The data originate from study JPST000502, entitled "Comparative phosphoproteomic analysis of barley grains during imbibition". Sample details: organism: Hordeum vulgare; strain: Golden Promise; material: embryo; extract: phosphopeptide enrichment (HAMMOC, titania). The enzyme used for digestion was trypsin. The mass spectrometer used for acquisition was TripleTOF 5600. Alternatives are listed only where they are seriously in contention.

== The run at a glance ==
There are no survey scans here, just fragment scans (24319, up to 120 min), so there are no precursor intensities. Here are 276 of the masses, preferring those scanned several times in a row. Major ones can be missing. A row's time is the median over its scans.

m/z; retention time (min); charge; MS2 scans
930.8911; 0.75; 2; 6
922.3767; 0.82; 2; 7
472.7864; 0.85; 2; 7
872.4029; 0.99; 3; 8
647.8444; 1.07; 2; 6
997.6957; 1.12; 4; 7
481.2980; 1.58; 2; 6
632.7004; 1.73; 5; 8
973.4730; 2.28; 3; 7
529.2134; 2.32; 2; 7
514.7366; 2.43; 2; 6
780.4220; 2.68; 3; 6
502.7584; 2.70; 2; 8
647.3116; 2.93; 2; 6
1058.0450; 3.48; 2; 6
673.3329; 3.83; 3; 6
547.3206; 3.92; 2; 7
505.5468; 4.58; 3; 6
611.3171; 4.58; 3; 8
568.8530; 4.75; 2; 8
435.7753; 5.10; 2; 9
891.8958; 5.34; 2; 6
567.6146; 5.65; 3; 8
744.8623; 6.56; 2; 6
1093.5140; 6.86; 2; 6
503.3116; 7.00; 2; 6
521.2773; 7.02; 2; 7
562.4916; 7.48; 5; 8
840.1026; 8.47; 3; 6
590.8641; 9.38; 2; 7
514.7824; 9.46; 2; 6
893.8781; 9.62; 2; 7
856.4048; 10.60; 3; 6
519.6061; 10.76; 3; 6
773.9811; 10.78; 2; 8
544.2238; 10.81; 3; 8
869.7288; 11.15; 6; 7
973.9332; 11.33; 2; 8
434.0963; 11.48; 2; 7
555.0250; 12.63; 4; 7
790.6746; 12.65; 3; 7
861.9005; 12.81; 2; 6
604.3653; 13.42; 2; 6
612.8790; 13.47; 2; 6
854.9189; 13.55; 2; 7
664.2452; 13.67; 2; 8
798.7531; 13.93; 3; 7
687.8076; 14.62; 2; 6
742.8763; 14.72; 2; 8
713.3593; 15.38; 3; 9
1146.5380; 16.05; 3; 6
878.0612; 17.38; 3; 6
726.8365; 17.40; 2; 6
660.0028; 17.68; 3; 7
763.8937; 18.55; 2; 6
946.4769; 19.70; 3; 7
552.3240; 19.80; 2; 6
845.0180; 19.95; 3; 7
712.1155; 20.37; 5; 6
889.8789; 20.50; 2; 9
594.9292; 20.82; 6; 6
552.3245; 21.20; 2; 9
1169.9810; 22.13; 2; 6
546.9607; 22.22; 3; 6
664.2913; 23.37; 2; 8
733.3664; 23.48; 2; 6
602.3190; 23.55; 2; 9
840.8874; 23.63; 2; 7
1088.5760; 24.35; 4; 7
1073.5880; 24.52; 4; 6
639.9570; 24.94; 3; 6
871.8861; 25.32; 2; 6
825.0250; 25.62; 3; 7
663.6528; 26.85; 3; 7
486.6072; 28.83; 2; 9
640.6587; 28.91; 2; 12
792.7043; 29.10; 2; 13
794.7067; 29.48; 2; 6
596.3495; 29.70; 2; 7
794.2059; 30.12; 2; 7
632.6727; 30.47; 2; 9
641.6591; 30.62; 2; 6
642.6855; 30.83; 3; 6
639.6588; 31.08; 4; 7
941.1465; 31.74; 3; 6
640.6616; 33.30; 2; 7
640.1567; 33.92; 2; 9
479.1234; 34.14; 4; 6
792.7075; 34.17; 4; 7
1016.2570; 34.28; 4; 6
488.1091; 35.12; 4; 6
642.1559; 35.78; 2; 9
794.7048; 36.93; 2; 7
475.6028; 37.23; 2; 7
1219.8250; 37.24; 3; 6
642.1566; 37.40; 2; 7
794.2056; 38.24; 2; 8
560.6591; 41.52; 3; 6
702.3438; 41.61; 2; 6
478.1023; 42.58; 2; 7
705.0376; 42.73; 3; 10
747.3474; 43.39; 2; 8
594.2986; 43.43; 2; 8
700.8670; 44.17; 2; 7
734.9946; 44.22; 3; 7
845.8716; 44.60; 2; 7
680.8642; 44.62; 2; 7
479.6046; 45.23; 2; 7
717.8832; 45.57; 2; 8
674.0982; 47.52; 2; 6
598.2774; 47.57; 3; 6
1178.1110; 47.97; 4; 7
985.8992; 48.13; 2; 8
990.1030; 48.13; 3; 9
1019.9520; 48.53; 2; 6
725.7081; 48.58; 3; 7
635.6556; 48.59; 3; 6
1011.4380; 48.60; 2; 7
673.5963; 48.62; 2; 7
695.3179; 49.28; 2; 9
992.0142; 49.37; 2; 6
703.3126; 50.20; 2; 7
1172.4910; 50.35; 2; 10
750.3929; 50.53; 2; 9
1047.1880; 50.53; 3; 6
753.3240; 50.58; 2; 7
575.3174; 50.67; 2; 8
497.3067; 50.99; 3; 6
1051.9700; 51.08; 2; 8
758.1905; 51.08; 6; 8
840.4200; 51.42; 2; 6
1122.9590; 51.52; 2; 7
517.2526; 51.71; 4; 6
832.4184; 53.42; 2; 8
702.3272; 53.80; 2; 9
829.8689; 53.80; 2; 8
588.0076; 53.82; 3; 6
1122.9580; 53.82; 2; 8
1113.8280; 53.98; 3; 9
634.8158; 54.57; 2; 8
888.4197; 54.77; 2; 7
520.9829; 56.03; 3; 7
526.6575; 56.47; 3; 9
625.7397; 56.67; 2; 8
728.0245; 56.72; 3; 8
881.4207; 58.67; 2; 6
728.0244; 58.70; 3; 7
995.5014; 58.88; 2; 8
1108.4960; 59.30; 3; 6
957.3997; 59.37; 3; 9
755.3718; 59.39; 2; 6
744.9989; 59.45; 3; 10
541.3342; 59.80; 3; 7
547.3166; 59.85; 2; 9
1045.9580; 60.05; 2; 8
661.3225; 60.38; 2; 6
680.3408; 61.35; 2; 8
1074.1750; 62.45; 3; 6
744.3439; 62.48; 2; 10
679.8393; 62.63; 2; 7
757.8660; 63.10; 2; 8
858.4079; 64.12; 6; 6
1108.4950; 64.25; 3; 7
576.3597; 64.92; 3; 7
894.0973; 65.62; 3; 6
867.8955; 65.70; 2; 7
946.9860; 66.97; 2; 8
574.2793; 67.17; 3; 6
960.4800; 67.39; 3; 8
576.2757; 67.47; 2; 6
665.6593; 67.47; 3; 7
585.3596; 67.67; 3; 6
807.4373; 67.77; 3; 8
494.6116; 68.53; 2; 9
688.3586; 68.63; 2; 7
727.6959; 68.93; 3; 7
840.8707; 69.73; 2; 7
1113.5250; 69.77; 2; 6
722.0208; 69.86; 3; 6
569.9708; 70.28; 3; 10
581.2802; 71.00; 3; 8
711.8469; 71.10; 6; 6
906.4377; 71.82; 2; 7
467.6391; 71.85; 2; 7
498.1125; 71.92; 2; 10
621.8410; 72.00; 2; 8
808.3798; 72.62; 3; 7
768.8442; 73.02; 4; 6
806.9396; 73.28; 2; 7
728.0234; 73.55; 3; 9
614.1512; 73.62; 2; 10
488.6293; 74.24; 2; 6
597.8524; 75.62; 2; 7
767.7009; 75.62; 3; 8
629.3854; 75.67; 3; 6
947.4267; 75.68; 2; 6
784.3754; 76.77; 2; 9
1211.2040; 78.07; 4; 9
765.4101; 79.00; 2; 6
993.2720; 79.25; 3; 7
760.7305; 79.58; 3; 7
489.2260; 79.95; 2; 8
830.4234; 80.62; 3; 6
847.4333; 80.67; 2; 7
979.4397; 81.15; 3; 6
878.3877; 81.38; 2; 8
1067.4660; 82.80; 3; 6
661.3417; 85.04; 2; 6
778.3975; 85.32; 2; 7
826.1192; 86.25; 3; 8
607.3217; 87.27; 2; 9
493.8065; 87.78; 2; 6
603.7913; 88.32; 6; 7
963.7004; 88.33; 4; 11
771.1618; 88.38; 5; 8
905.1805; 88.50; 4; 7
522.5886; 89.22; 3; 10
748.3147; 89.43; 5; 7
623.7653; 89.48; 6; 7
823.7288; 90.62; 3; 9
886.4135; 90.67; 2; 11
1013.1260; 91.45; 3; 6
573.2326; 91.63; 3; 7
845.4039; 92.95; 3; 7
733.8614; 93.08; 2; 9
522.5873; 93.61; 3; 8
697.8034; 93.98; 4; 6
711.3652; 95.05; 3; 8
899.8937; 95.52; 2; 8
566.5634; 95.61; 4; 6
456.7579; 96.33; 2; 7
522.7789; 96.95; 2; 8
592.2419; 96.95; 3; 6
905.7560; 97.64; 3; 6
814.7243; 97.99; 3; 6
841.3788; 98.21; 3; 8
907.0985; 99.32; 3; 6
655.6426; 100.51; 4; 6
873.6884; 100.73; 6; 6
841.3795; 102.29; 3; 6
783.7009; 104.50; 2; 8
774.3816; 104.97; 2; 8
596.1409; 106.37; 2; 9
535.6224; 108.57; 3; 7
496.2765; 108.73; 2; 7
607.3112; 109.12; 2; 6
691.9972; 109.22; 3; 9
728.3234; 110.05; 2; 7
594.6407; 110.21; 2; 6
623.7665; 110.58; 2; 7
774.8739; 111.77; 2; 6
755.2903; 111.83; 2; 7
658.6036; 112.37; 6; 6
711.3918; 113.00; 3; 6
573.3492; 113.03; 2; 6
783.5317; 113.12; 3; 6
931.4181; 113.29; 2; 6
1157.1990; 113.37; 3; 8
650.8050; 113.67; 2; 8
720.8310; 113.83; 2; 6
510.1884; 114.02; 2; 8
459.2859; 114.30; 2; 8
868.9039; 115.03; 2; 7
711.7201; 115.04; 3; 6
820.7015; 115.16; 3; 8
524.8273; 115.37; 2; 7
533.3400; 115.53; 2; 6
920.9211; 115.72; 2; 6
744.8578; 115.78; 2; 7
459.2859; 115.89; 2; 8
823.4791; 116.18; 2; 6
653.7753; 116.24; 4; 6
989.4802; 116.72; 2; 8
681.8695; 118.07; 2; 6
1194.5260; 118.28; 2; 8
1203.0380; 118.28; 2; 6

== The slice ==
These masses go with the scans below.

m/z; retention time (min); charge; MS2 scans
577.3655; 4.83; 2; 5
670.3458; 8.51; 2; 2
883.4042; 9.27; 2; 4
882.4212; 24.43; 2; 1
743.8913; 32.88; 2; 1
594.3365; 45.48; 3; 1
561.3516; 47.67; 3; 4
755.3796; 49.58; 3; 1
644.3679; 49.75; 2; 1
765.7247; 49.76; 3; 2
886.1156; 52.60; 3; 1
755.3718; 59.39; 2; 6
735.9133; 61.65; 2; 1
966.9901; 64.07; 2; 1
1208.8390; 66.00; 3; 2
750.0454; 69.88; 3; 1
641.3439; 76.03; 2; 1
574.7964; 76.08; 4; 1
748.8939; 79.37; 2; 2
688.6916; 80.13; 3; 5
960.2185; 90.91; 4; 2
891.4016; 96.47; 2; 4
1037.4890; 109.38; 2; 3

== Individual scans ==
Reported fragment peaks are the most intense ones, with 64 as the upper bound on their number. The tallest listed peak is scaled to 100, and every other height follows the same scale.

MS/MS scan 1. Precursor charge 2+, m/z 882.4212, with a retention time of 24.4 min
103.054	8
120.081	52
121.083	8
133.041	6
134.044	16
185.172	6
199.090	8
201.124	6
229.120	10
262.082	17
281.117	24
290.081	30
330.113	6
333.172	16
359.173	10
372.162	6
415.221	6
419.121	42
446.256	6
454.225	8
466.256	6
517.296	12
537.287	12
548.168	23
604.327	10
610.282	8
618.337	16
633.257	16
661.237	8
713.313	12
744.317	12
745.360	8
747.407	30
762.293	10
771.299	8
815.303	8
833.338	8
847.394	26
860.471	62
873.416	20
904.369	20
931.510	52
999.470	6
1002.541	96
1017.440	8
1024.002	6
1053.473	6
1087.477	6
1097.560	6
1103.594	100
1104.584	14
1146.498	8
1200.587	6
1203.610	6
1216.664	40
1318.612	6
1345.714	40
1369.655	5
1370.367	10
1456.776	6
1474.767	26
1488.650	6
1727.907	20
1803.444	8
Fragment annotation: 333.17: y_3 | 446.26: y_4 | 517.30: y_5 | 618.34: y_6 | 860.47: y_8 | 931.51: y_9 | 466.26: y_9^2 | 1002.54: y_10 | 1103.59: y_11 | 1216.66: y_12 | 1345.71: y_13 | 1474.77: y_14 | 290.08: b_2 | 419.12: b_3 | 548.17: b_4 | 661.24: b_5 | 762.29: b_6 | 833.34: b_7 | 904.37: b_8 | 1017.44: b_9 | 1146.50: b_10 | 1456.78: y_14-H2O | 133.04: a_1 | 262.08: a_2 | 873.42: p-H2O^2
Best hit: C[Carbamidomethyl]EEELTAAIETALGEK, almost certain

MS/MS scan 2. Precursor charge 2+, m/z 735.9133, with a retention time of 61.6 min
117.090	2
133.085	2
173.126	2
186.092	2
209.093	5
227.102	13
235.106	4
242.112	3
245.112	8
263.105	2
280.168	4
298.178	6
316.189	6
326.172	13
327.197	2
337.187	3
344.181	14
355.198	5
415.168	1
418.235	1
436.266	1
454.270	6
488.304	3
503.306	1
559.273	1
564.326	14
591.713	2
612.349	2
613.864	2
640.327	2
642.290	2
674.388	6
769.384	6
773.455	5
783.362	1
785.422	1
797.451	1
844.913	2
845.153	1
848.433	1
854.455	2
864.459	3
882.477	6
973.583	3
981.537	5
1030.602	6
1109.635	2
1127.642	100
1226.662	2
Fragment annotation: 488.30: y_4 | 674.39: y_5 | 773.46: y_6 | 973.58: y_8 | 1030.60: y_9 | 1127.64: y_10 | 564.33: y_10^2 | 613.86: y_11^2 | 245.11: b_2 | 344.18: b_3 | 797.45: b_8 | 1109.64: y_10-H2O | 227.10: b_2-H2O | 326.17: b_3-H2O | 316.19: a_3 | 242.11: internal PGS | 298.18: internal TVP | 355.20: internal TVPG
Best hit: [Acetyl]-TTVPGSLVWELVK, almost certain

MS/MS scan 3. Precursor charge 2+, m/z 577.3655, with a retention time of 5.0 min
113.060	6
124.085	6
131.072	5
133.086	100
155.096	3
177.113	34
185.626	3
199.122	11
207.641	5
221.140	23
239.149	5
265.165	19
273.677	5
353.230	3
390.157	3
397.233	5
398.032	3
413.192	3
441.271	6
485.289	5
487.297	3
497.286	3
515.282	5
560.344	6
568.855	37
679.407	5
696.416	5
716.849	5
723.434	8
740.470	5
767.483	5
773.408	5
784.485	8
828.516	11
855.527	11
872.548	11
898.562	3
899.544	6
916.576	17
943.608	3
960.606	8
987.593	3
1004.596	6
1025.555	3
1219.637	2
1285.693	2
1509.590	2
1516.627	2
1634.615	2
Fragment annotation: nothing assigned
Best hit: unidentified

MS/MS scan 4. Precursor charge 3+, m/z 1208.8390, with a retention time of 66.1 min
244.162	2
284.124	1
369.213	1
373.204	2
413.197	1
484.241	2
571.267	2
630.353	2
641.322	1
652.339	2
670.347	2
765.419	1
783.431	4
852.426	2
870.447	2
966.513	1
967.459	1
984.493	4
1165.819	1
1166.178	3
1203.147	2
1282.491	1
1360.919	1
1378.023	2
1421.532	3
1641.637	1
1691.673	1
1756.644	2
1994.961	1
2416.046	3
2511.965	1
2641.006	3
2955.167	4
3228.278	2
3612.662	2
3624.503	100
Fragment annotation: 244.16: y_2 | 373.20: y_3 | 630.35: y_6 | 1282.49: y_9 | 1756.64: y_13 | 2641.01: y_22 | 1378.02: y_23^2 | 1421.53: y_24^2 | 2955.17: y_25 | 3228.28: y_28 | 284.12: b_3 | 484.24: b_5 | 571.27: b_6 | 670.35: b_7 | 783.43: b_8 | 870.45: b_9 | 984.49: b_10 | 652.34: b_7-H2O | 765.42: b_8-H2O | 967.46: b_10-NH3 | 1203.15: p-NH3^3 | 3624.50: p
Best hit: APDLSSVISNPEASTAAQEDDEDC[Glutathione]DETGVEPK, less likely

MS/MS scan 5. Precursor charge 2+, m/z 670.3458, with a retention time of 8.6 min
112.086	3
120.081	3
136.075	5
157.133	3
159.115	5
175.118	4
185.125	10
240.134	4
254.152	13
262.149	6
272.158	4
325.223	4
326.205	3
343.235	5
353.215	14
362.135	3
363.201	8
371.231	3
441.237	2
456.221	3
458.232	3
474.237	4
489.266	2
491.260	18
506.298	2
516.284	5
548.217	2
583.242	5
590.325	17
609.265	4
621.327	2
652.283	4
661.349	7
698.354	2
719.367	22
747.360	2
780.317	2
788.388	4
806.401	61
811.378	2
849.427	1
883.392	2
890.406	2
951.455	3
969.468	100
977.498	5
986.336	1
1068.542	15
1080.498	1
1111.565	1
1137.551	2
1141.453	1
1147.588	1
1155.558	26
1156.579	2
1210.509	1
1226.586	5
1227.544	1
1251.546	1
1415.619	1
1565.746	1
Fragment annotation: 175.12: y_1 | 262.15: y_2 | 363.20: y_3 | 491.26: y_4 | 590.33: y_5 | 719.37: y_6 | 806.40: y_7 | 969.47: y_8 | 1068.54: y_9 | 1155.56: y_10 | 1226.59: y_11 | 185.13: b_2 | 272.16: b_3 | 371.23: b_4 | 621.33: b_6 | 849.43: b_8 | 977.50: b_9 | 474.24: y_4-NH3 | 788.39: y_7-H2O | 951.46: y_8-H2O | 1137.55: y_10-H2O | 254.15: b_3-H2O | 353.22: b_4-H2O | 516.28: b_5-H2O | 157.13: a_2 | 343.24: a_4 | 661.35: p-H2O^2 | 112.09: imm(R-NH3) | 136.08: imm(Y)
Best hit: LASVYSEVQTSR, almost certain

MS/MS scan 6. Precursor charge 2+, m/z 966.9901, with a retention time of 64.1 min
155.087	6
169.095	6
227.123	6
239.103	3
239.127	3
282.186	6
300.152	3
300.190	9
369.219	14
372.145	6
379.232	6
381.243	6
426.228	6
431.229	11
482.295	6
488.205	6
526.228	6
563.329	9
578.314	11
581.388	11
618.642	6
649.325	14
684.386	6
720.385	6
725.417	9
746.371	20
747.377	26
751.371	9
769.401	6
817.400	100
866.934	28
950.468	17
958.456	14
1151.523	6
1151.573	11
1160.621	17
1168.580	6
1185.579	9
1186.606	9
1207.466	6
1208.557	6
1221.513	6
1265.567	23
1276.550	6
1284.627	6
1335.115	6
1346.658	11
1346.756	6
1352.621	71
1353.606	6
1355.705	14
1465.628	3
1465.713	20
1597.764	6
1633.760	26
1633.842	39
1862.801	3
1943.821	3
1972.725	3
Fragment annotation: 431.23: y_4 | 578.31: y_5 | 720.39: y_7 | 950.47: y_9 | 1151.52: y_11 | 1208.56: y_12 | 1265.57: y_13 | 1352.62: y_14 | 1465.71: y_15 | 1633.76: y_17 | 817.40: y_17^2 | 866.93: y_18^2 | 300.19: b_3 | 725.42: b_8 | 1284.63: b_14 | 1355.71: b_15 | 282.19: b_3-H2O | 379.23: b_4-H2O | 169.10: internal PA
Best hit: SIVPAISGGSNETAAFANAR, highly likely

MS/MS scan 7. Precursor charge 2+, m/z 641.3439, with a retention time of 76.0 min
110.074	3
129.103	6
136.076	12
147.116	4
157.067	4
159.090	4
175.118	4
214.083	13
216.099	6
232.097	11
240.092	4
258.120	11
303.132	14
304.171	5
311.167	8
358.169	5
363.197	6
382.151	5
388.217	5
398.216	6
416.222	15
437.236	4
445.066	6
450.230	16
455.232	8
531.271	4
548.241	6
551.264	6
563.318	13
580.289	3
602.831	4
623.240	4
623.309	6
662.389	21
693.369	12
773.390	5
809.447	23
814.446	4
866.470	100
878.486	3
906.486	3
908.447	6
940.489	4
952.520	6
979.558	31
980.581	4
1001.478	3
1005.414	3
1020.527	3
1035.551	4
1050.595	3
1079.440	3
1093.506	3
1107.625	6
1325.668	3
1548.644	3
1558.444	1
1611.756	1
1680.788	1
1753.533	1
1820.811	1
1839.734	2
Fragment annotation: 175.12: y_1 | 363.20: y_3 | 450.23: y_4 | 563.32: y_5 | 662.39: y_6 | 809.45: y_7 | 866.47: y_8 | 979.56: y_9 | 1050.60: y_10 | 1107.63: y_11 | 232.10: b_3 | 303.13: b_4 | 416.22: b_5 | 1020.53: b_11 | 214.08: b_3-H2O | 455.23: b_6-H2O | 814.45: b_9-H2O | 388.22: a_5 | 216.10: internal SGA
Best hit: SSGALGFVLSTSR, almost certain

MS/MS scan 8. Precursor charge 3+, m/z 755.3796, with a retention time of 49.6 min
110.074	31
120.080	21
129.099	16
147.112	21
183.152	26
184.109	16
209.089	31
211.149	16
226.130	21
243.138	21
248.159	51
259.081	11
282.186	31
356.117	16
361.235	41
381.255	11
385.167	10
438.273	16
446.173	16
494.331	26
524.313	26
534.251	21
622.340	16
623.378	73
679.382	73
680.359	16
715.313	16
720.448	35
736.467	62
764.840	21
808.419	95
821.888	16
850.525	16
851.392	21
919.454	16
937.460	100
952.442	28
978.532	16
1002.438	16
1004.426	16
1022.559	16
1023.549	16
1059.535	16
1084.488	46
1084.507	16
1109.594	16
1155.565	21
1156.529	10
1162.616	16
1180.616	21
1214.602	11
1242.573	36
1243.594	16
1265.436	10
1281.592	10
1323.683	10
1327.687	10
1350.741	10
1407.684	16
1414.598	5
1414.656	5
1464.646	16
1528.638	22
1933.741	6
Fragment annotation: 147.11: y_1 | 248.16: y_2 | 679.38: y_6 | 808.42: y_7 | 937.46: y_8 | 1084.51: y_9 | 1242.57: y_11 | 1414.60: y_13 | 1528.64: y_15 | 764.84: y_15^2 | 524.31: b_5 | 623.38: b_6 | 736.47: b_7 | 850.53: b_9 | 1022.56: b_11 | 1109.59: b_12 | 1180.62: b_13 | 1327.69: b_14 | 821.89: b_17^2 | 952.44: b_19^2 | 919.45: y_8-H2O | 1464.65: y_15-CH4SO | 1162.62: b_13-H2O | 494.33: internal PIAVI | 120.08: imm(F)
Best hit: NKPIAVIGGGDSAM[Oxidation]EEGNFLTK, almost certain

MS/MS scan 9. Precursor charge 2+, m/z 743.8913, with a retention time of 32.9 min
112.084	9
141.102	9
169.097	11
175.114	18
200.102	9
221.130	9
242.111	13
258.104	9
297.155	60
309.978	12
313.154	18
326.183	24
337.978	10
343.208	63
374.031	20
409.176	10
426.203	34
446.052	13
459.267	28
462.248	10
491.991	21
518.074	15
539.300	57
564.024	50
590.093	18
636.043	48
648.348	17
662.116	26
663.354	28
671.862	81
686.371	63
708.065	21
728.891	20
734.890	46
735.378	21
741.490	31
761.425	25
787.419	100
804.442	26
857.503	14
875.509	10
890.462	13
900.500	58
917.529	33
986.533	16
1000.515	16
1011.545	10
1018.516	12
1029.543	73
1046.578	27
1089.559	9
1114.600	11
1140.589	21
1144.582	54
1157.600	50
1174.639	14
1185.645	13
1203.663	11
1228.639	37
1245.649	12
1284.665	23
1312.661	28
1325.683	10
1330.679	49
Fragment annotation: 343.21: y_3 | 804.44: y_7 | 917.53: y_8 | 459.27: y_8^2 | 1046.58: y_9 | 1174.64: y_10 | 1245.65: y_11 | 671.86: y_12^2 | 242.11: b_3 | 313.15: b_4 | 1144.58: b_11 | 1312.66: b_13 | 326.18: y_3-NH3 | 539.30: y_5-NH3 | 686.37: y_6-NH3 | 787.42: y_7-NH3 | 900.50: y_8-NH3 | 1029.54: y_9-NH3 | 1157.60: y_10-NH3 | 1228.64: y_11-NH3 | 1325.68: y_12-NH3 | 663.35: y_12-NH3^2 | 1284.67: a_13 | 734.89: p-H2O^2 | 735.38: p-NH3^2 | 141.10: internal PA-CO | 169.10: internal PA | 200.10: internal AQ | 297.16: internal PAQ | 462.25: internal TFGR
Best hit: GSPAQELTFGRPAR, almost certain

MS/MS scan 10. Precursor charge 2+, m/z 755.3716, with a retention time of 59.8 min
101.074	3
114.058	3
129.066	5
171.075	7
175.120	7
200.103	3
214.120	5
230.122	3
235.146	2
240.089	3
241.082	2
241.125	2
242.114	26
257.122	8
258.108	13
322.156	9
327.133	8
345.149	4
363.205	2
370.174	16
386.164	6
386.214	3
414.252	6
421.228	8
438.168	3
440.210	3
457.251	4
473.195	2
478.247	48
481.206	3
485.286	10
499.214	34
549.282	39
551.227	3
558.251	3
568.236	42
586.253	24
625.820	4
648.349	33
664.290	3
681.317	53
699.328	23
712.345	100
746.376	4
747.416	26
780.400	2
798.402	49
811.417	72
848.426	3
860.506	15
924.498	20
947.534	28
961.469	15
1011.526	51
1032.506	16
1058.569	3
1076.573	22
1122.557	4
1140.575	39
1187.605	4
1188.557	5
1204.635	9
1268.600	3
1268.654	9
Fragment annotation: 175.12: y_1 | 322.16: y_2 | 421.23: y_3 | 478.25: y_4 | 549.28: y_5 | 712.35: y_6 | 811.42: y_7 | 924.50: y_8 | 1011.53: y_9 | 1140.58: y_10 | 1268.65: y_11 | 171.08: b_2 | 242.11: b_3 | 370.17: b_4 | 499.21: b_5 | 586.25: b_6 | 699.33: b_7 | 798.40: b_8 | 961.47: b_9 | 1032.51: b_10 | 485.29: y_5-CH4SO | 648.35: y_6-CH4SO | 747.42: y_7-CH4SO | 860.51: y_8-CH4SO | 947.53: y_9-CH4SO | 1076.57: y_10-CH4SO | 1122.56: y_10-H2O | 1204.64: y_11-CH4SO | 625.82: y_11-H2O^2 | 481.21: b_5-H2O | 568.24: b_6-H2O | 681.32: b_7-H2O | 780.40: b_8-H2O | 214.12: a_3 | 558.25: a_6 | 746.38: p-H2O^2 | 129.07: internal GA | 200.10: internal AQ | 258.11: internal QE
Best hit: [Acetyl]-AGAQESLVYAGVM[Oxidation]R, almost certain

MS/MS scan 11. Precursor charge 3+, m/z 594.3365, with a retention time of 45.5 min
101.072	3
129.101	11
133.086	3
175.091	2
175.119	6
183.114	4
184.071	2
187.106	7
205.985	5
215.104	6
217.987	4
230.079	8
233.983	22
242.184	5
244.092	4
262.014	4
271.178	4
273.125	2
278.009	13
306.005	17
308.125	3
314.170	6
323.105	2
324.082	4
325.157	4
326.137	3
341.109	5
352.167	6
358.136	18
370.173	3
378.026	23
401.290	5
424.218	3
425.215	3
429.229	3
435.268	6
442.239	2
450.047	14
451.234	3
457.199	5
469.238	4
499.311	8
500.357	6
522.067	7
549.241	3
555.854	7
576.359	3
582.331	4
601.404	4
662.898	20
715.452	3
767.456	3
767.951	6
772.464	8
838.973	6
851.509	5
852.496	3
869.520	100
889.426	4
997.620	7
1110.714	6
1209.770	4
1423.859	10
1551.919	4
Fragment annotation: 175.12: y_1 | 401.29: y_3 | 500.36: y_4 | 601.40: y_5 | 715.45: y_6 | 772.46: y_7 | 869.52: y_8 | 435.27: y_8^2 | 997.62: y_9 | 499.31: y_9^2 | 1110.71: y_10 | 555.85: y_10^2 | 1209.77: y_11 | 662.90: y_12^2 | 1423.86: y_13 | 1551.92: y_14 | 230.08: b_2 | 358.14: b_3 | 457.20: b_4 | 271.18: y_2-NH3 | 851.51: y_8-H2O | 852.50: y_8-NH3 | 767.46: y_14-H2O^2 | 767.95: y_14-NH3^2 | 341.11: b_3-NH3 | 187.11: internal VD-CO | 215.10: internal VD | 244.09: internal DQ | 314.17: internal VDV | 370.17: internal PGNT | 469.24: internal PGNTV | 101.07: imm(Q)
Best hit: NDQVDVLKPGNTVIIR, almost certain

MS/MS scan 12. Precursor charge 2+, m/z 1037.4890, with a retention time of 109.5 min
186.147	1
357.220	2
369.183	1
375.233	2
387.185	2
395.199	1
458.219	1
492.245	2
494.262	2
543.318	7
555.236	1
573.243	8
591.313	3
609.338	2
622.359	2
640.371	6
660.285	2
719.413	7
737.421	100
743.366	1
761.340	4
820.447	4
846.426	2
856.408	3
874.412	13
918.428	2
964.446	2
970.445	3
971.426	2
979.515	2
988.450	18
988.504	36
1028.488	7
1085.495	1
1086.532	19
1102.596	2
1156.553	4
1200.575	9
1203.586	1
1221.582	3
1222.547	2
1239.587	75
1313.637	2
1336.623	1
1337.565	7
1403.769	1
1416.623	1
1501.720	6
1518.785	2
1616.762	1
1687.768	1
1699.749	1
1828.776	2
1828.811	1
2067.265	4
Fragment annotation: 543.32: y_5 | 640.37: y_6 | 737.42: y_7 | 918.43: y_8 | 1086.53: y_10 | 1200.58: y_11 | 1313.64: y_12 | 1501.72: y_14 | 1616.76: y_15 | 1687.77: y_16 | 387.19: b_3 | 458.22: b_4 | 573.24: b_5 | 660.29: b_6 | 761.34: b_7 | 874.41: b_8 | 988.45: b_9 | 1085.50: b_10 | 1156.55: b_11 | 1337.57: b_12 | 1699.75: b_16 | 1828.81: b_17 | 964.45: b_18^2 | 357.22: y_3-H2O | 622.36: y_6-H2O | 719.41: y_7-H2O | 820.45: y_8-H3PO4 | 1102.60: y_11-H3PO4 | 1403.77: y_14-H3PO4 | 1518.79: y_15-H3PO4 | 369.18: b_3-H2O | 555.24: b_5-H2O | 856.41: b_8-H2O | 970.45: b_9-H2O | 971.43: b_9-NH3 | 1239.59: b_12-H3PO4 | 1336.62: b_13-H3PO4 | 1416.62: b_13-H2O | 846.43: a_8 | 988.50: p-H3PO4^2 | 1028.49: p-H2O^2 | 492.25: internal PPPAE | 494.26: internal PPAEV | 591.31: internal PPPAEV
Best hit: KEEADSTINPAT[Phospho]PPPAEVK, almost certain

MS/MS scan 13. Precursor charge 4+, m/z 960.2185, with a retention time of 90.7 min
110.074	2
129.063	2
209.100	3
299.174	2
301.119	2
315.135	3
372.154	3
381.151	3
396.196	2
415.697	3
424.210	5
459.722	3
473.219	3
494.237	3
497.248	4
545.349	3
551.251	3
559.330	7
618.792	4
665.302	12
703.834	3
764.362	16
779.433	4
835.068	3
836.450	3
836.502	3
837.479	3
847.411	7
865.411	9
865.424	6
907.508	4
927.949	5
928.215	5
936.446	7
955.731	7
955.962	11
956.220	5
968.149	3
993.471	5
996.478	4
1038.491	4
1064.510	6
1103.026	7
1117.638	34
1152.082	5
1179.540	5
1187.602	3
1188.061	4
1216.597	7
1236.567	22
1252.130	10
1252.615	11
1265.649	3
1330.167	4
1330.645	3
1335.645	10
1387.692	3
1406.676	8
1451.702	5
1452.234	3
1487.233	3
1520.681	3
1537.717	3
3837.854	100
Fragment annotation: 545.35: y_5 | 907.51: y_9 | 1117.64: y_11 | 559.33: y_11^2 | 996.48: y_16^2 | 1103.03: y_18^2 | 1216.60: y_20^2 | 1252.13: y_21^2 | 835.07: y_21^3 | 1330.17: y_23^2 | 1387.69: y_24^2 | 1451.70: y_26^2 | 968.15: y_26^3 | 1487.23: y_27^2 | 1537.72: y_28^2 | 209.10: b_2 | 381.15: b_4 | 494.24: b_5 | 551.25: b_6 | 665.30: b_7 | 764.36: b_8 | 865.41: b_9 | 936.45: b_10 | 993.47: b_11 | 497.25: b_11^2 | 1064.51: b_12 | 1179.54: b_13 | 1236.57: b_14 | 618.79: b_14^2 | 1335.65: b_15 | 1406.68: b_16 | 703.83: b_16^2 | 1520.68: b_17 | 847.41: b_9-H2O | 424.21: b_9-H2O^2 | 459.72: b_10-H2O^2 | 955.73: p-H2O^4 | 955.96: p-NH3^4 | 3837.85: p | 299.17: internal ANI | 110.07: imm(H) | 956.22: p-NH3^4 M+1
Best hit: HAGDLGNVTAGADGVANINVTDC[Glutathione]HIPLAGPHSIIGR, more likely than not

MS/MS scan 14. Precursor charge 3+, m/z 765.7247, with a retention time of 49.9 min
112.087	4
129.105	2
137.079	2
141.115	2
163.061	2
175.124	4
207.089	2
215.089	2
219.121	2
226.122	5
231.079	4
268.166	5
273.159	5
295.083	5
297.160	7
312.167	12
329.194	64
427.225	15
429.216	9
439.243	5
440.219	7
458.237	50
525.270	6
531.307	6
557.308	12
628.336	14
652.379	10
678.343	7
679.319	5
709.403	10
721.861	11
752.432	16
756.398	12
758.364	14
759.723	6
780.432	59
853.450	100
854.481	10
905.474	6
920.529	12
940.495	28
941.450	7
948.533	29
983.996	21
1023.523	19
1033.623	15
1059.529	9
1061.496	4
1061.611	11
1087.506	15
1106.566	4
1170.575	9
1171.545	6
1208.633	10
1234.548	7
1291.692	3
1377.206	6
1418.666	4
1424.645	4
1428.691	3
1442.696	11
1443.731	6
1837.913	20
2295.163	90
Fragment annotation: 329.19: y_3 | 458.24: y_4 | 557.31: y_5 | 628.34: y_6 | 756.40: y_7 | 853.45: y_8 | 427.23: y_8^2 | 940.50: y_9 | 1087.51: y_10 | 1234.55: y_11 | 1418.67: y_13 | 758.36: y_14^2 | 652.38: b_6 | 709.40: b_7 | 780.43: b_8 | 439.24: b_9^2 | 948.53: b_10 | 1061.61: b_11 | 531.31: b_11^2 | 1208.63: b_12 | 678.34: b_13^2 | 1442.70: b_14 | 721.86: b_14^2 | 1837.91: b_18 | 984.00: b_19^2 | 312.17: y_3-NH3 | 440.22: y_4-H2O | 1023.52: b_20-H2O^2 | 920.53: a_10 | 759.72: p-H2O^3 | 2295.16: p | 268.17: internal PLG | 429.22: internal PALM[Oxidation] | 112.09: imm(R-NH3)
Best hit: GDRLPLGAPALM[Oxidation]M[Oxidation]SPQAVEPGR, almost certain

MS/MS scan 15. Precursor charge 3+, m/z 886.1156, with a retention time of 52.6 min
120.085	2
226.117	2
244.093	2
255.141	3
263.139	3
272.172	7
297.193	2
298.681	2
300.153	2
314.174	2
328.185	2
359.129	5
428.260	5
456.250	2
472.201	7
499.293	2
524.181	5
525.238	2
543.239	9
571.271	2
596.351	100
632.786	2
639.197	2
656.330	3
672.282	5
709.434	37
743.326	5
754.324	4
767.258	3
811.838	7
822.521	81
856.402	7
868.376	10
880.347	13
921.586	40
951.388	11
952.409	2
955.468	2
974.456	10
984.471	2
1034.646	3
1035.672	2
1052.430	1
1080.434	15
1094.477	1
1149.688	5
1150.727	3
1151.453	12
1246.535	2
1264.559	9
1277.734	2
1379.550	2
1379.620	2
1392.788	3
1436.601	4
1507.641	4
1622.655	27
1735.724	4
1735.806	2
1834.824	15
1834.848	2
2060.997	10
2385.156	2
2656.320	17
Fragment annotation: 272.17: y_2 | 428.26: y_4 | 499.29: y_5 | 596.35: y_6 | 298.68: y_6^2 | 709.43: y_7 | 822.52: y_8 | 921.59: y_9 | 1149.69: y_11 | 1277.73: y_13 | 1392.79: y_14 | 524.18: b_5 | 639.20: b_6 | 767.26: b_7 | 880.35: b_8 | 951.39: b_9 | 1080.43: b_10 | 1151.45: b_11 | 1264.56: b_12 | 1436.60: b_14 | 1507.64: b_15 | 1622.66: b_16 | 1735.72: b_17 | 1834.82: b_18 | 2061.00: b_20 | 2385.16: b_24 | 255.14: y_2-NH3 | 1246.54: b_12-H2O | 1052.43: a_10 | 2656.32: p | 226.12: internal PAG | 244.09: internal DQ | 300.15: internal ALD | 328.19: internal DLV | 472.20: internal DDQL
Best hit: GFM[Oxidation]GDDQLAEALDGADLVIIPAGVPR, almost certain

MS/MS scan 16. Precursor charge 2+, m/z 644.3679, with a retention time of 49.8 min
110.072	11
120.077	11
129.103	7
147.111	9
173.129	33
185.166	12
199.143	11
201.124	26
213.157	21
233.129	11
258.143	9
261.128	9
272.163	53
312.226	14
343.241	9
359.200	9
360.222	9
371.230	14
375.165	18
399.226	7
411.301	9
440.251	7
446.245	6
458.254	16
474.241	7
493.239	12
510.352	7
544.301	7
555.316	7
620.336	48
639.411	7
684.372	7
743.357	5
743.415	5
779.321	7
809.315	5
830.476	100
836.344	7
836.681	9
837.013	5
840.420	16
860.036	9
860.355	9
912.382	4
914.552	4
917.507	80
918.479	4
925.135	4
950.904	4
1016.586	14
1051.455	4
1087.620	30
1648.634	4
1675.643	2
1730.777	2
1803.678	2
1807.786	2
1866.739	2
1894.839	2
Fragment annotation: 147.11: y_1 | 360.22: y_3 | 620.34: y_5 | 830.48: y_7 | 917.51: y_8 | 1016.59: y_9 | 1087.62: y_10 | 544.30: y_10^2 | 201.12: b_2 | 272.16: b_3 | 371.23: b_4 | 458.25: b_5 | 555.32: b_6 | 129.10: y_1-H2O | 440.25: b_5-H2O | 173.13: a_2 | 258.14: internal AVS | 375.17: internal PYN | 684.37: internal PLPYNV
Best hit: SIAVSPLPYNVK, almost certain

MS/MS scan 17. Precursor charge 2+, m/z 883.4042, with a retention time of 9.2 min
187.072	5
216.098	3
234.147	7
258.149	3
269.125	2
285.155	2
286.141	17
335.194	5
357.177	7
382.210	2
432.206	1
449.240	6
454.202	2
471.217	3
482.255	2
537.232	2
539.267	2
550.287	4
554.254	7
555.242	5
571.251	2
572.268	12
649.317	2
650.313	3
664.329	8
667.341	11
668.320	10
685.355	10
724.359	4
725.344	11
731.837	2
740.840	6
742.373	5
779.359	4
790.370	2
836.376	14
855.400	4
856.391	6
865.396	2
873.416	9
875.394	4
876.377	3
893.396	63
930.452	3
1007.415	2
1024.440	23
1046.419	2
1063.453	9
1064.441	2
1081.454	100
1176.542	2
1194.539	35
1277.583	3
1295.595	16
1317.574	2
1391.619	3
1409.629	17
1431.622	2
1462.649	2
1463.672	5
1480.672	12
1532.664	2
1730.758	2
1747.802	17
Fragment annotation: 234.15: y_2 | 335.19: y_3 | 449.24: y_4 | 550.29: y_5 | 664.33: y_6 | 779.36: y_7 | 836.38: y_8 | 893.40: y_9 | 1024.44: y_10 | 1081.45: y_11 | 1194.54: y_12 | 1295.60: y_13 | 1409.63: y_14 | 1480.67: y_15 | 740.84: y_15^2 | 790.37: y_16^2 | 187.07: b_2 | 286.14: b_3 | 357.18: b_4 | 471.22: b_5 | 572.27: b_6 | 685.36: b_7 | 742.37: b_8 | 873.42: b_9 | 1317.57: b_14 | 1431.62: b_15 | 1532.66: b_16 | 432.21: y_4-NH3 | 875.39: y_9-H2O | 876.38: y_9-NH3 | 1007.42: y_10-NH3 | 1063.45: y_11-H2O | 1064.44: y_11-NH3 | 1176.54: y_12-H2O | 1277.58: y_13-H2O | 1391.62: y_14-H2O | 1462.65: y_15-H2O | 731.84: y_15-H2O^2 | 554.25: b_6-H2O | 555.24: b_6-NH3 | 667.34: b_7-H2O | 668.32: b_7-NH3 | 724.36: b_8-H2O | 725.34: b_8-NH3 | 855.40: b_9-H2O | 856.39: b_9-NH3 | 258.15: a_3 | 216.10: internal NT | 285.16: internal VAN
Best hit: DAVANTLGMGGDNTNTSK, almost certain

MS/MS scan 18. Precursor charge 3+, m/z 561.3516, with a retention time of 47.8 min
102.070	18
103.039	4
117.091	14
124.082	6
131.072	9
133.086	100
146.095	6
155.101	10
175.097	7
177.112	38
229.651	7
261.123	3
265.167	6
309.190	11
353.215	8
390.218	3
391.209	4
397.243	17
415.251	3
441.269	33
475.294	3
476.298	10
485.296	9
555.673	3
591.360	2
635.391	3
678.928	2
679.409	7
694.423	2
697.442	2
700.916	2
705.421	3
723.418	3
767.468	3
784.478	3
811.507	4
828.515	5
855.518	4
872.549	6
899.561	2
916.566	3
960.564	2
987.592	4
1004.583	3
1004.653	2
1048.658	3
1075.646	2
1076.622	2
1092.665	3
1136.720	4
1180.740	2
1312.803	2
Fragment annotation: nothing assigned
Best hit: not identified

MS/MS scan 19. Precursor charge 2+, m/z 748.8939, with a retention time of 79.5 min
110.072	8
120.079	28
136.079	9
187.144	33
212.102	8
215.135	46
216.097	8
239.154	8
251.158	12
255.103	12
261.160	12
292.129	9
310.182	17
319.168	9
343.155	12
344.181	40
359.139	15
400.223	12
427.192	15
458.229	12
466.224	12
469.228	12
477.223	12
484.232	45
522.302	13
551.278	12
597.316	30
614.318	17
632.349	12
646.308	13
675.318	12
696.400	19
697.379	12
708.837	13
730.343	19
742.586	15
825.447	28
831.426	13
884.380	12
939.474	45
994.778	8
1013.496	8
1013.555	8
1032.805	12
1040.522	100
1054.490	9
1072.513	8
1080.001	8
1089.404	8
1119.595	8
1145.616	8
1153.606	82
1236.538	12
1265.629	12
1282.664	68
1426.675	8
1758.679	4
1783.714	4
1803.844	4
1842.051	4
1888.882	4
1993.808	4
Fragment annotation: 310.18: y_2 | 484.23: y_4 | 597.32: y_5 | 696.40: y_6 | 825.45: y_7 | 939.47: y_8 | 1040.52: y_9 | 1153.61: y_10 | 1282.66: y_11 | 215.14: b_2 | 344.18: b_3 | 1013.56: b_9 | 466.22: y_4-H2O | 1265.63: y_11-NH3 | 187.14: a_2 | 216.10: internal TN
Best hit: TLEITNEVLSSYK, almost certain

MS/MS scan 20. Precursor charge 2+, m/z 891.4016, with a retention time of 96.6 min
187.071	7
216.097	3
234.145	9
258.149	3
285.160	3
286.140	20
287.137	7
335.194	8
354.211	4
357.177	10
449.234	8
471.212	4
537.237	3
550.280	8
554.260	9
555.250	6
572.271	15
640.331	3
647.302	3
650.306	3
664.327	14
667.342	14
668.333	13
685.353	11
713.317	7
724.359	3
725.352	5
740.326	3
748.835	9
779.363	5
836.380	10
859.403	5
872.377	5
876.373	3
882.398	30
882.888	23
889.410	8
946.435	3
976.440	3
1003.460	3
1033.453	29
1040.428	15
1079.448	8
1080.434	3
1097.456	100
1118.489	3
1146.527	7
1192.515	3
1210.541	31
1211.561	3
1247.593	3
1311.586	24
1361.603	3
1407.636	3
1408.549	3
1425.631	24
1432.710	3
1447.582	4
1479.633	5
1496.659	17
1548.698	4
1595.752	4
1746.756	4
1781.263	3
Compared with scan 17, the neutral mass is about 15.99 Da heavier. The peaks in common include that scan's b_7, y_2, y_3, y_4, y_5, y_6, y_7 and y_8. Shifted by that mass: that scan's b_9 to 889.41, y_10 to 1040.43, y_11 to 1097.46, y_12 to 1210.54, y_13 to 1311.59.
Fragment annotation: 234.15: y_2 | 335.19: y_3 | 449.23: y_4 | 550.28: y_5 | 664.33: y_6 | 779.36: y_7 | 836.38: y_8 | 1040.43: y_10 | 1097.46: y_11 | 1210.54: y_12 | 1311.59: y_13 | 1425.63: y_14 | 713.32: y_14^2 | 1496.66: y_15 | 748.84: y_15^2 | 1595.75: y_16 | 187.07: b_2 | 286.14: b_3 | 357.18: b_4 | 471.21: b_5 | 572.27: b_6 | 685.35: b_7 | 889.41: b_9 | 946.44: b_10 | 1003.46: b_11 | 1118.49: b_12 | 647.30: y_6-NH3 | 876.37: y_9-NH3 | 976.44: y_10-CH4SO | 1033.45: y_11-CH4SO | 1079.45: y_11-H2O | 1080.43: y_11-NH3 | 1192.52: y_12-H2O | 1247.59: y_13-CH4SO | 1407.64: y_14-H2O | 1479.63: y_15-NH3 | 740.33: y_15-NH3^2 | 554.26: b_6-H2O | 555.25: b_6-NH3 | 667.34: b_7-H2O | 668.33: b_7-NH3 | 724.36: b_8-H2O | 725.35: b_8-NH3 | 872.38: b_9-NH3 | 258.15: a_3 | 859.40: p-CH4SO^2 | 882.40: p-H2O^2 | 882.89: p-NH3^2 | 216.10: internal NT | 287.14: internal ANT
Best hit: DAVANTLGM[Oxidation]GGDNTNTSK, almost certain

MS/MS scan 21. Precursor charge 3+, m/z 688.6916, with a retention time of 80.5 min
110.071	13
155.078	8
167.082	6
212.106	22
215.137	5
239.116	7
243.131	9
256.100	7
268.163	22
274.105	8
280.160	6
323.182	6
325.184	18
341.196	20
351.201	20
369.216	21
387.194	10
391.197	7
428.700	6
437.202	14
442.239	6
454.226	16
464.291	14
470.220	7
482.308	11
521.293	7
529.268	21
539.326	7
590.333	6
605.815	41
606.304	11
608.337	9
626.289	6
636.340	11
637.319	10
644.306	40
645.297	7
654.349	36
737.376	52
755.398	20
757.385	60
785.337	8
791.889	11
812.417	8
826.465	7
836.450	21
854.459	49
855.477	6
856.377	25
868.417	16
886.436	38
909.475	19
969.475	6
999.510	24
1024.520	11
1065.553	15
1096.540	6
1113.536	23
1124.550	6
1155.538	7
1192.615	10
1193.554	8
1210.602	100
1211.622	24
Fragment annotation: 341.20: y_3 | 442.24: y_4 | 529.27: y_5 | 644.31: y_6 | 757.39: y_7 | 886.44: y_8 | 999.51: y_9 | 1113.54: y_10 | 1210.60: y_11 | 605.82: y_11^2 | 791.89: y_15^2 | 268.16: b_3 | 369.22: b_4 | 539.33: b_6 | 654.35: b_7 | 755.40: b_8 | 854.46: b_9 | 1065.55: b_11 | 323.18: y_3-H2O | 626.29: y_6-H2O | 868.42: y_8-H2O | 1096.54: y_10-NH3 | 1192.62: y_11-H2O | 351.20: b_4-H2O | 464.29: b_5-H2O | 636.34: b_7-H2O | 737.38: b_8-H2O | 836.45: b_9-H2O | 826.47: a_9 | 239.12: internal TH | 274.11: internal GDT | 110.07: imm(H)
Best hit: PGLTIGDTVPNLELDSTHGK, almost certain

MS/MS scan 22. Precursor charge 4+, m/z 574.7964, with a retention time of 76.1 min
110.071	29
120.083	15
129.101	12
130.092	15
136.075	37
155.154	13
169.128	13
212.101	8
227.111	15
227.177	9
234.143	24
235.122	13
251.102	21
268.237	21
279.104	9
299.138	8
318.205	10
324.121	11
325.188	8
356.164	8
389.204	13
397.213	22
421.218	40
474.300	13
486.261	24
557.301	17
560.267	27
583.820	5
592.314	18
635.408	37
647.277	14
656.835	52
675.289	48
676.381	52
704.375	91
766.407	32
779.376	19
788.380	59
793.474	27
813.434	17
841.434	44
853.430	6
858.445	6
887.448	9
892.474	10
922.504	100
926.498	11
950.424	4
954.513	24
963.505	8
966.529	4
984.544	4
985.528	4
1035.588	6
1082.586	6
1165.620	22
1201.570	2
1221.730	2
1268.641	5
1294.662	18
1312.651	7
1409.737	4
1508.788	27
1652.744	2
Fragment annotation: 234.14: y_2 | 397.21: y_3 | 560.27: y_4 | 675.29: y_5 | 788.38: y_6 | 887.45: y_7 | 486.26: b_4 | 557.30: b_5 | 704.38: b_6 | 841.43: b_7 | 421.22: b_7^2 | 954.51: b_8 | 1082.59: b_9 | 592.31: b_10^2 | 1312.65: b_11 | 656.84: b_11^2 | 1409.74: b_12 | 1508.79: b_13 | 129.10: y_1-H2O | 227.11: b_2-NH3 | 235.12: b_4-NH3^2 | 1165.62: b_10-H2O | 1294.66: b_11-H2O | 813.43: a_7 | 251.10: internal YS | 110.07: imm(H) | 120.08: imm(F) | 136.08: imm(Y)
Best hit: SRLEAFHIQTEPVIDYYSK, almost certain

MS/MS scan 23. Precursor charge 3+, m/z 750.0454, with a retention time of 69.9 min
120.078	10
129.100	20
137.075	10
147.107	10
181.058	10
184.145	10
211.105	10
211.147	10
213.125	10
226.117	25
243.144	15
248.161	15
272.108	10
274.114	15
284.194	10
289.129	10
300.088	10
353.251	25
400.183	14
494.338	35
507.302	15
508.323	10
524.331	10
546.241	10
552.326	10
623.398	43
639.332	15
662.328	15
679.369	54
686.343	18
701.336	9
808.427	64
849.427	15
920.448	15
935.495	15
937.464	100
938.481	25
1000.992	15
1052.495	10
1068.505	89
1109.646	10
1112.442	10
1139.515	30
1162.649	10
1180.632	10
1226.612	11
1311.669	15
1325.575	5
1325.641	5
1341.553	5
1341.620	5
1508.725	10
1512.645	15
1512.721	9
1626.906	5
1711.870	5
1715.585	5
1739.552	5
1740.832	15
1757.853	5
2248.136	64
Relative to scan 8, the neutral mass is about 16.00 Da lighter. Shared peaks include that scan's b_13, y_2, y_6, y_7 and y_8. Moved by the same mass: scan 8's b_14 to 1311.67, y_9 to 1068.51, y_15 to 1512.65.
Fragment annotation: 248.16: y_2 | 508.32: y_4 | 679.37: y_6 | 808.43: y_7 | 937.46: y_8 | 1068.51: y_9 | 1341.62: y_12 | 1512.65: y_15 | 243.14: b_2 | 623.40: b_6 | 1180.63: b_13 | 1311.67: b_14 | 1740.83: b_18 | 1000.99: b_20^2 | 920.45: y_8-NH3 | 226.12: b_2-NH3 | 507.30: b_5-NH3 | 2248.14: p | 494.34: internal PIAVI
Best hit: NKPIAVIGGGDSAMEEGNFLTK, highly likely

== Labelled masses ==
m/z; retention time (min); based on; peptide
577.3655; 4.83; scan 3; unlabelled
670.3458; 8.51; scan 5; LASVYSEVQTSR
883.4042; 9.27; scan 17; DAVANTLGMGGDNTNTSK
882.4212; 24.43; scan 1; C[Carbamidomethyl]EEELTAAIETALGEK
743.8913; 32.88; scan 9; GSPAQELTFGRPAR
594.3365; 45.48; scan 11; NDQVDVLKPGNTVIIR
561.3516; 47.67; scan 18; likely an ethoxylated polymer, in a series with steps of C2H4O
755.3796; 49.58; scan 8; NKPIAVIGGGDSAM[Oxidation]EEGNFLTK
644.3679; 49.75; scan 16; SIAVSPLPYNVK
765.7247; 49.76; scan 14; GDRLPLGAPALM[Oxidation]M[Oxidation]SPQAVEPGR
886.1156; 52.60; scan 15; GFM[Oxidation]GDDQLAEALDGADLVIIPAGVPR
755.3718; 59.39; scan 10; [Acetyl]-AGAQESLVYAGVM[Oxidation]R
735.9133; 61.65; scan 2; [Acetyl]-TTVPGSLVWELVK
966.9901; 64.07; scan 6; SIVPAISGGSNETAAFANAR
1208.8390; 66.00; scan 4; APDLSSVISNPEASTAAQEDDEDC[Glutathione]DETGVEPK (only a guess)
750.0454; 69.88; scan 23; NKPIAVIGGGDSAMEEGNFLTK
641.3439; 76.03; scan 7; SSGALGFVLSTSR
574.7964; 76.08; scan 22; SRLEAFHIQTEPVIDYYSK
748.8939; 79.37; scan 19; TLEITNEVLSSYK
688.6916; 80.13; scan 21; PGLTIGDTVPNLELDSTHGK
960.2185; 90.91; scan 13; HAGDLGNVTAGADGVANINVTDC[Glutathione]HIPLAGPHSIIGR (uncertain)
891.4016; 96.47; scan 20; DAVANTLGM[Oxidation]GGDNTNTSK
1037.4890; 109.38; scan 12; KEEADSTINPAT[Phospho]PPPAEVK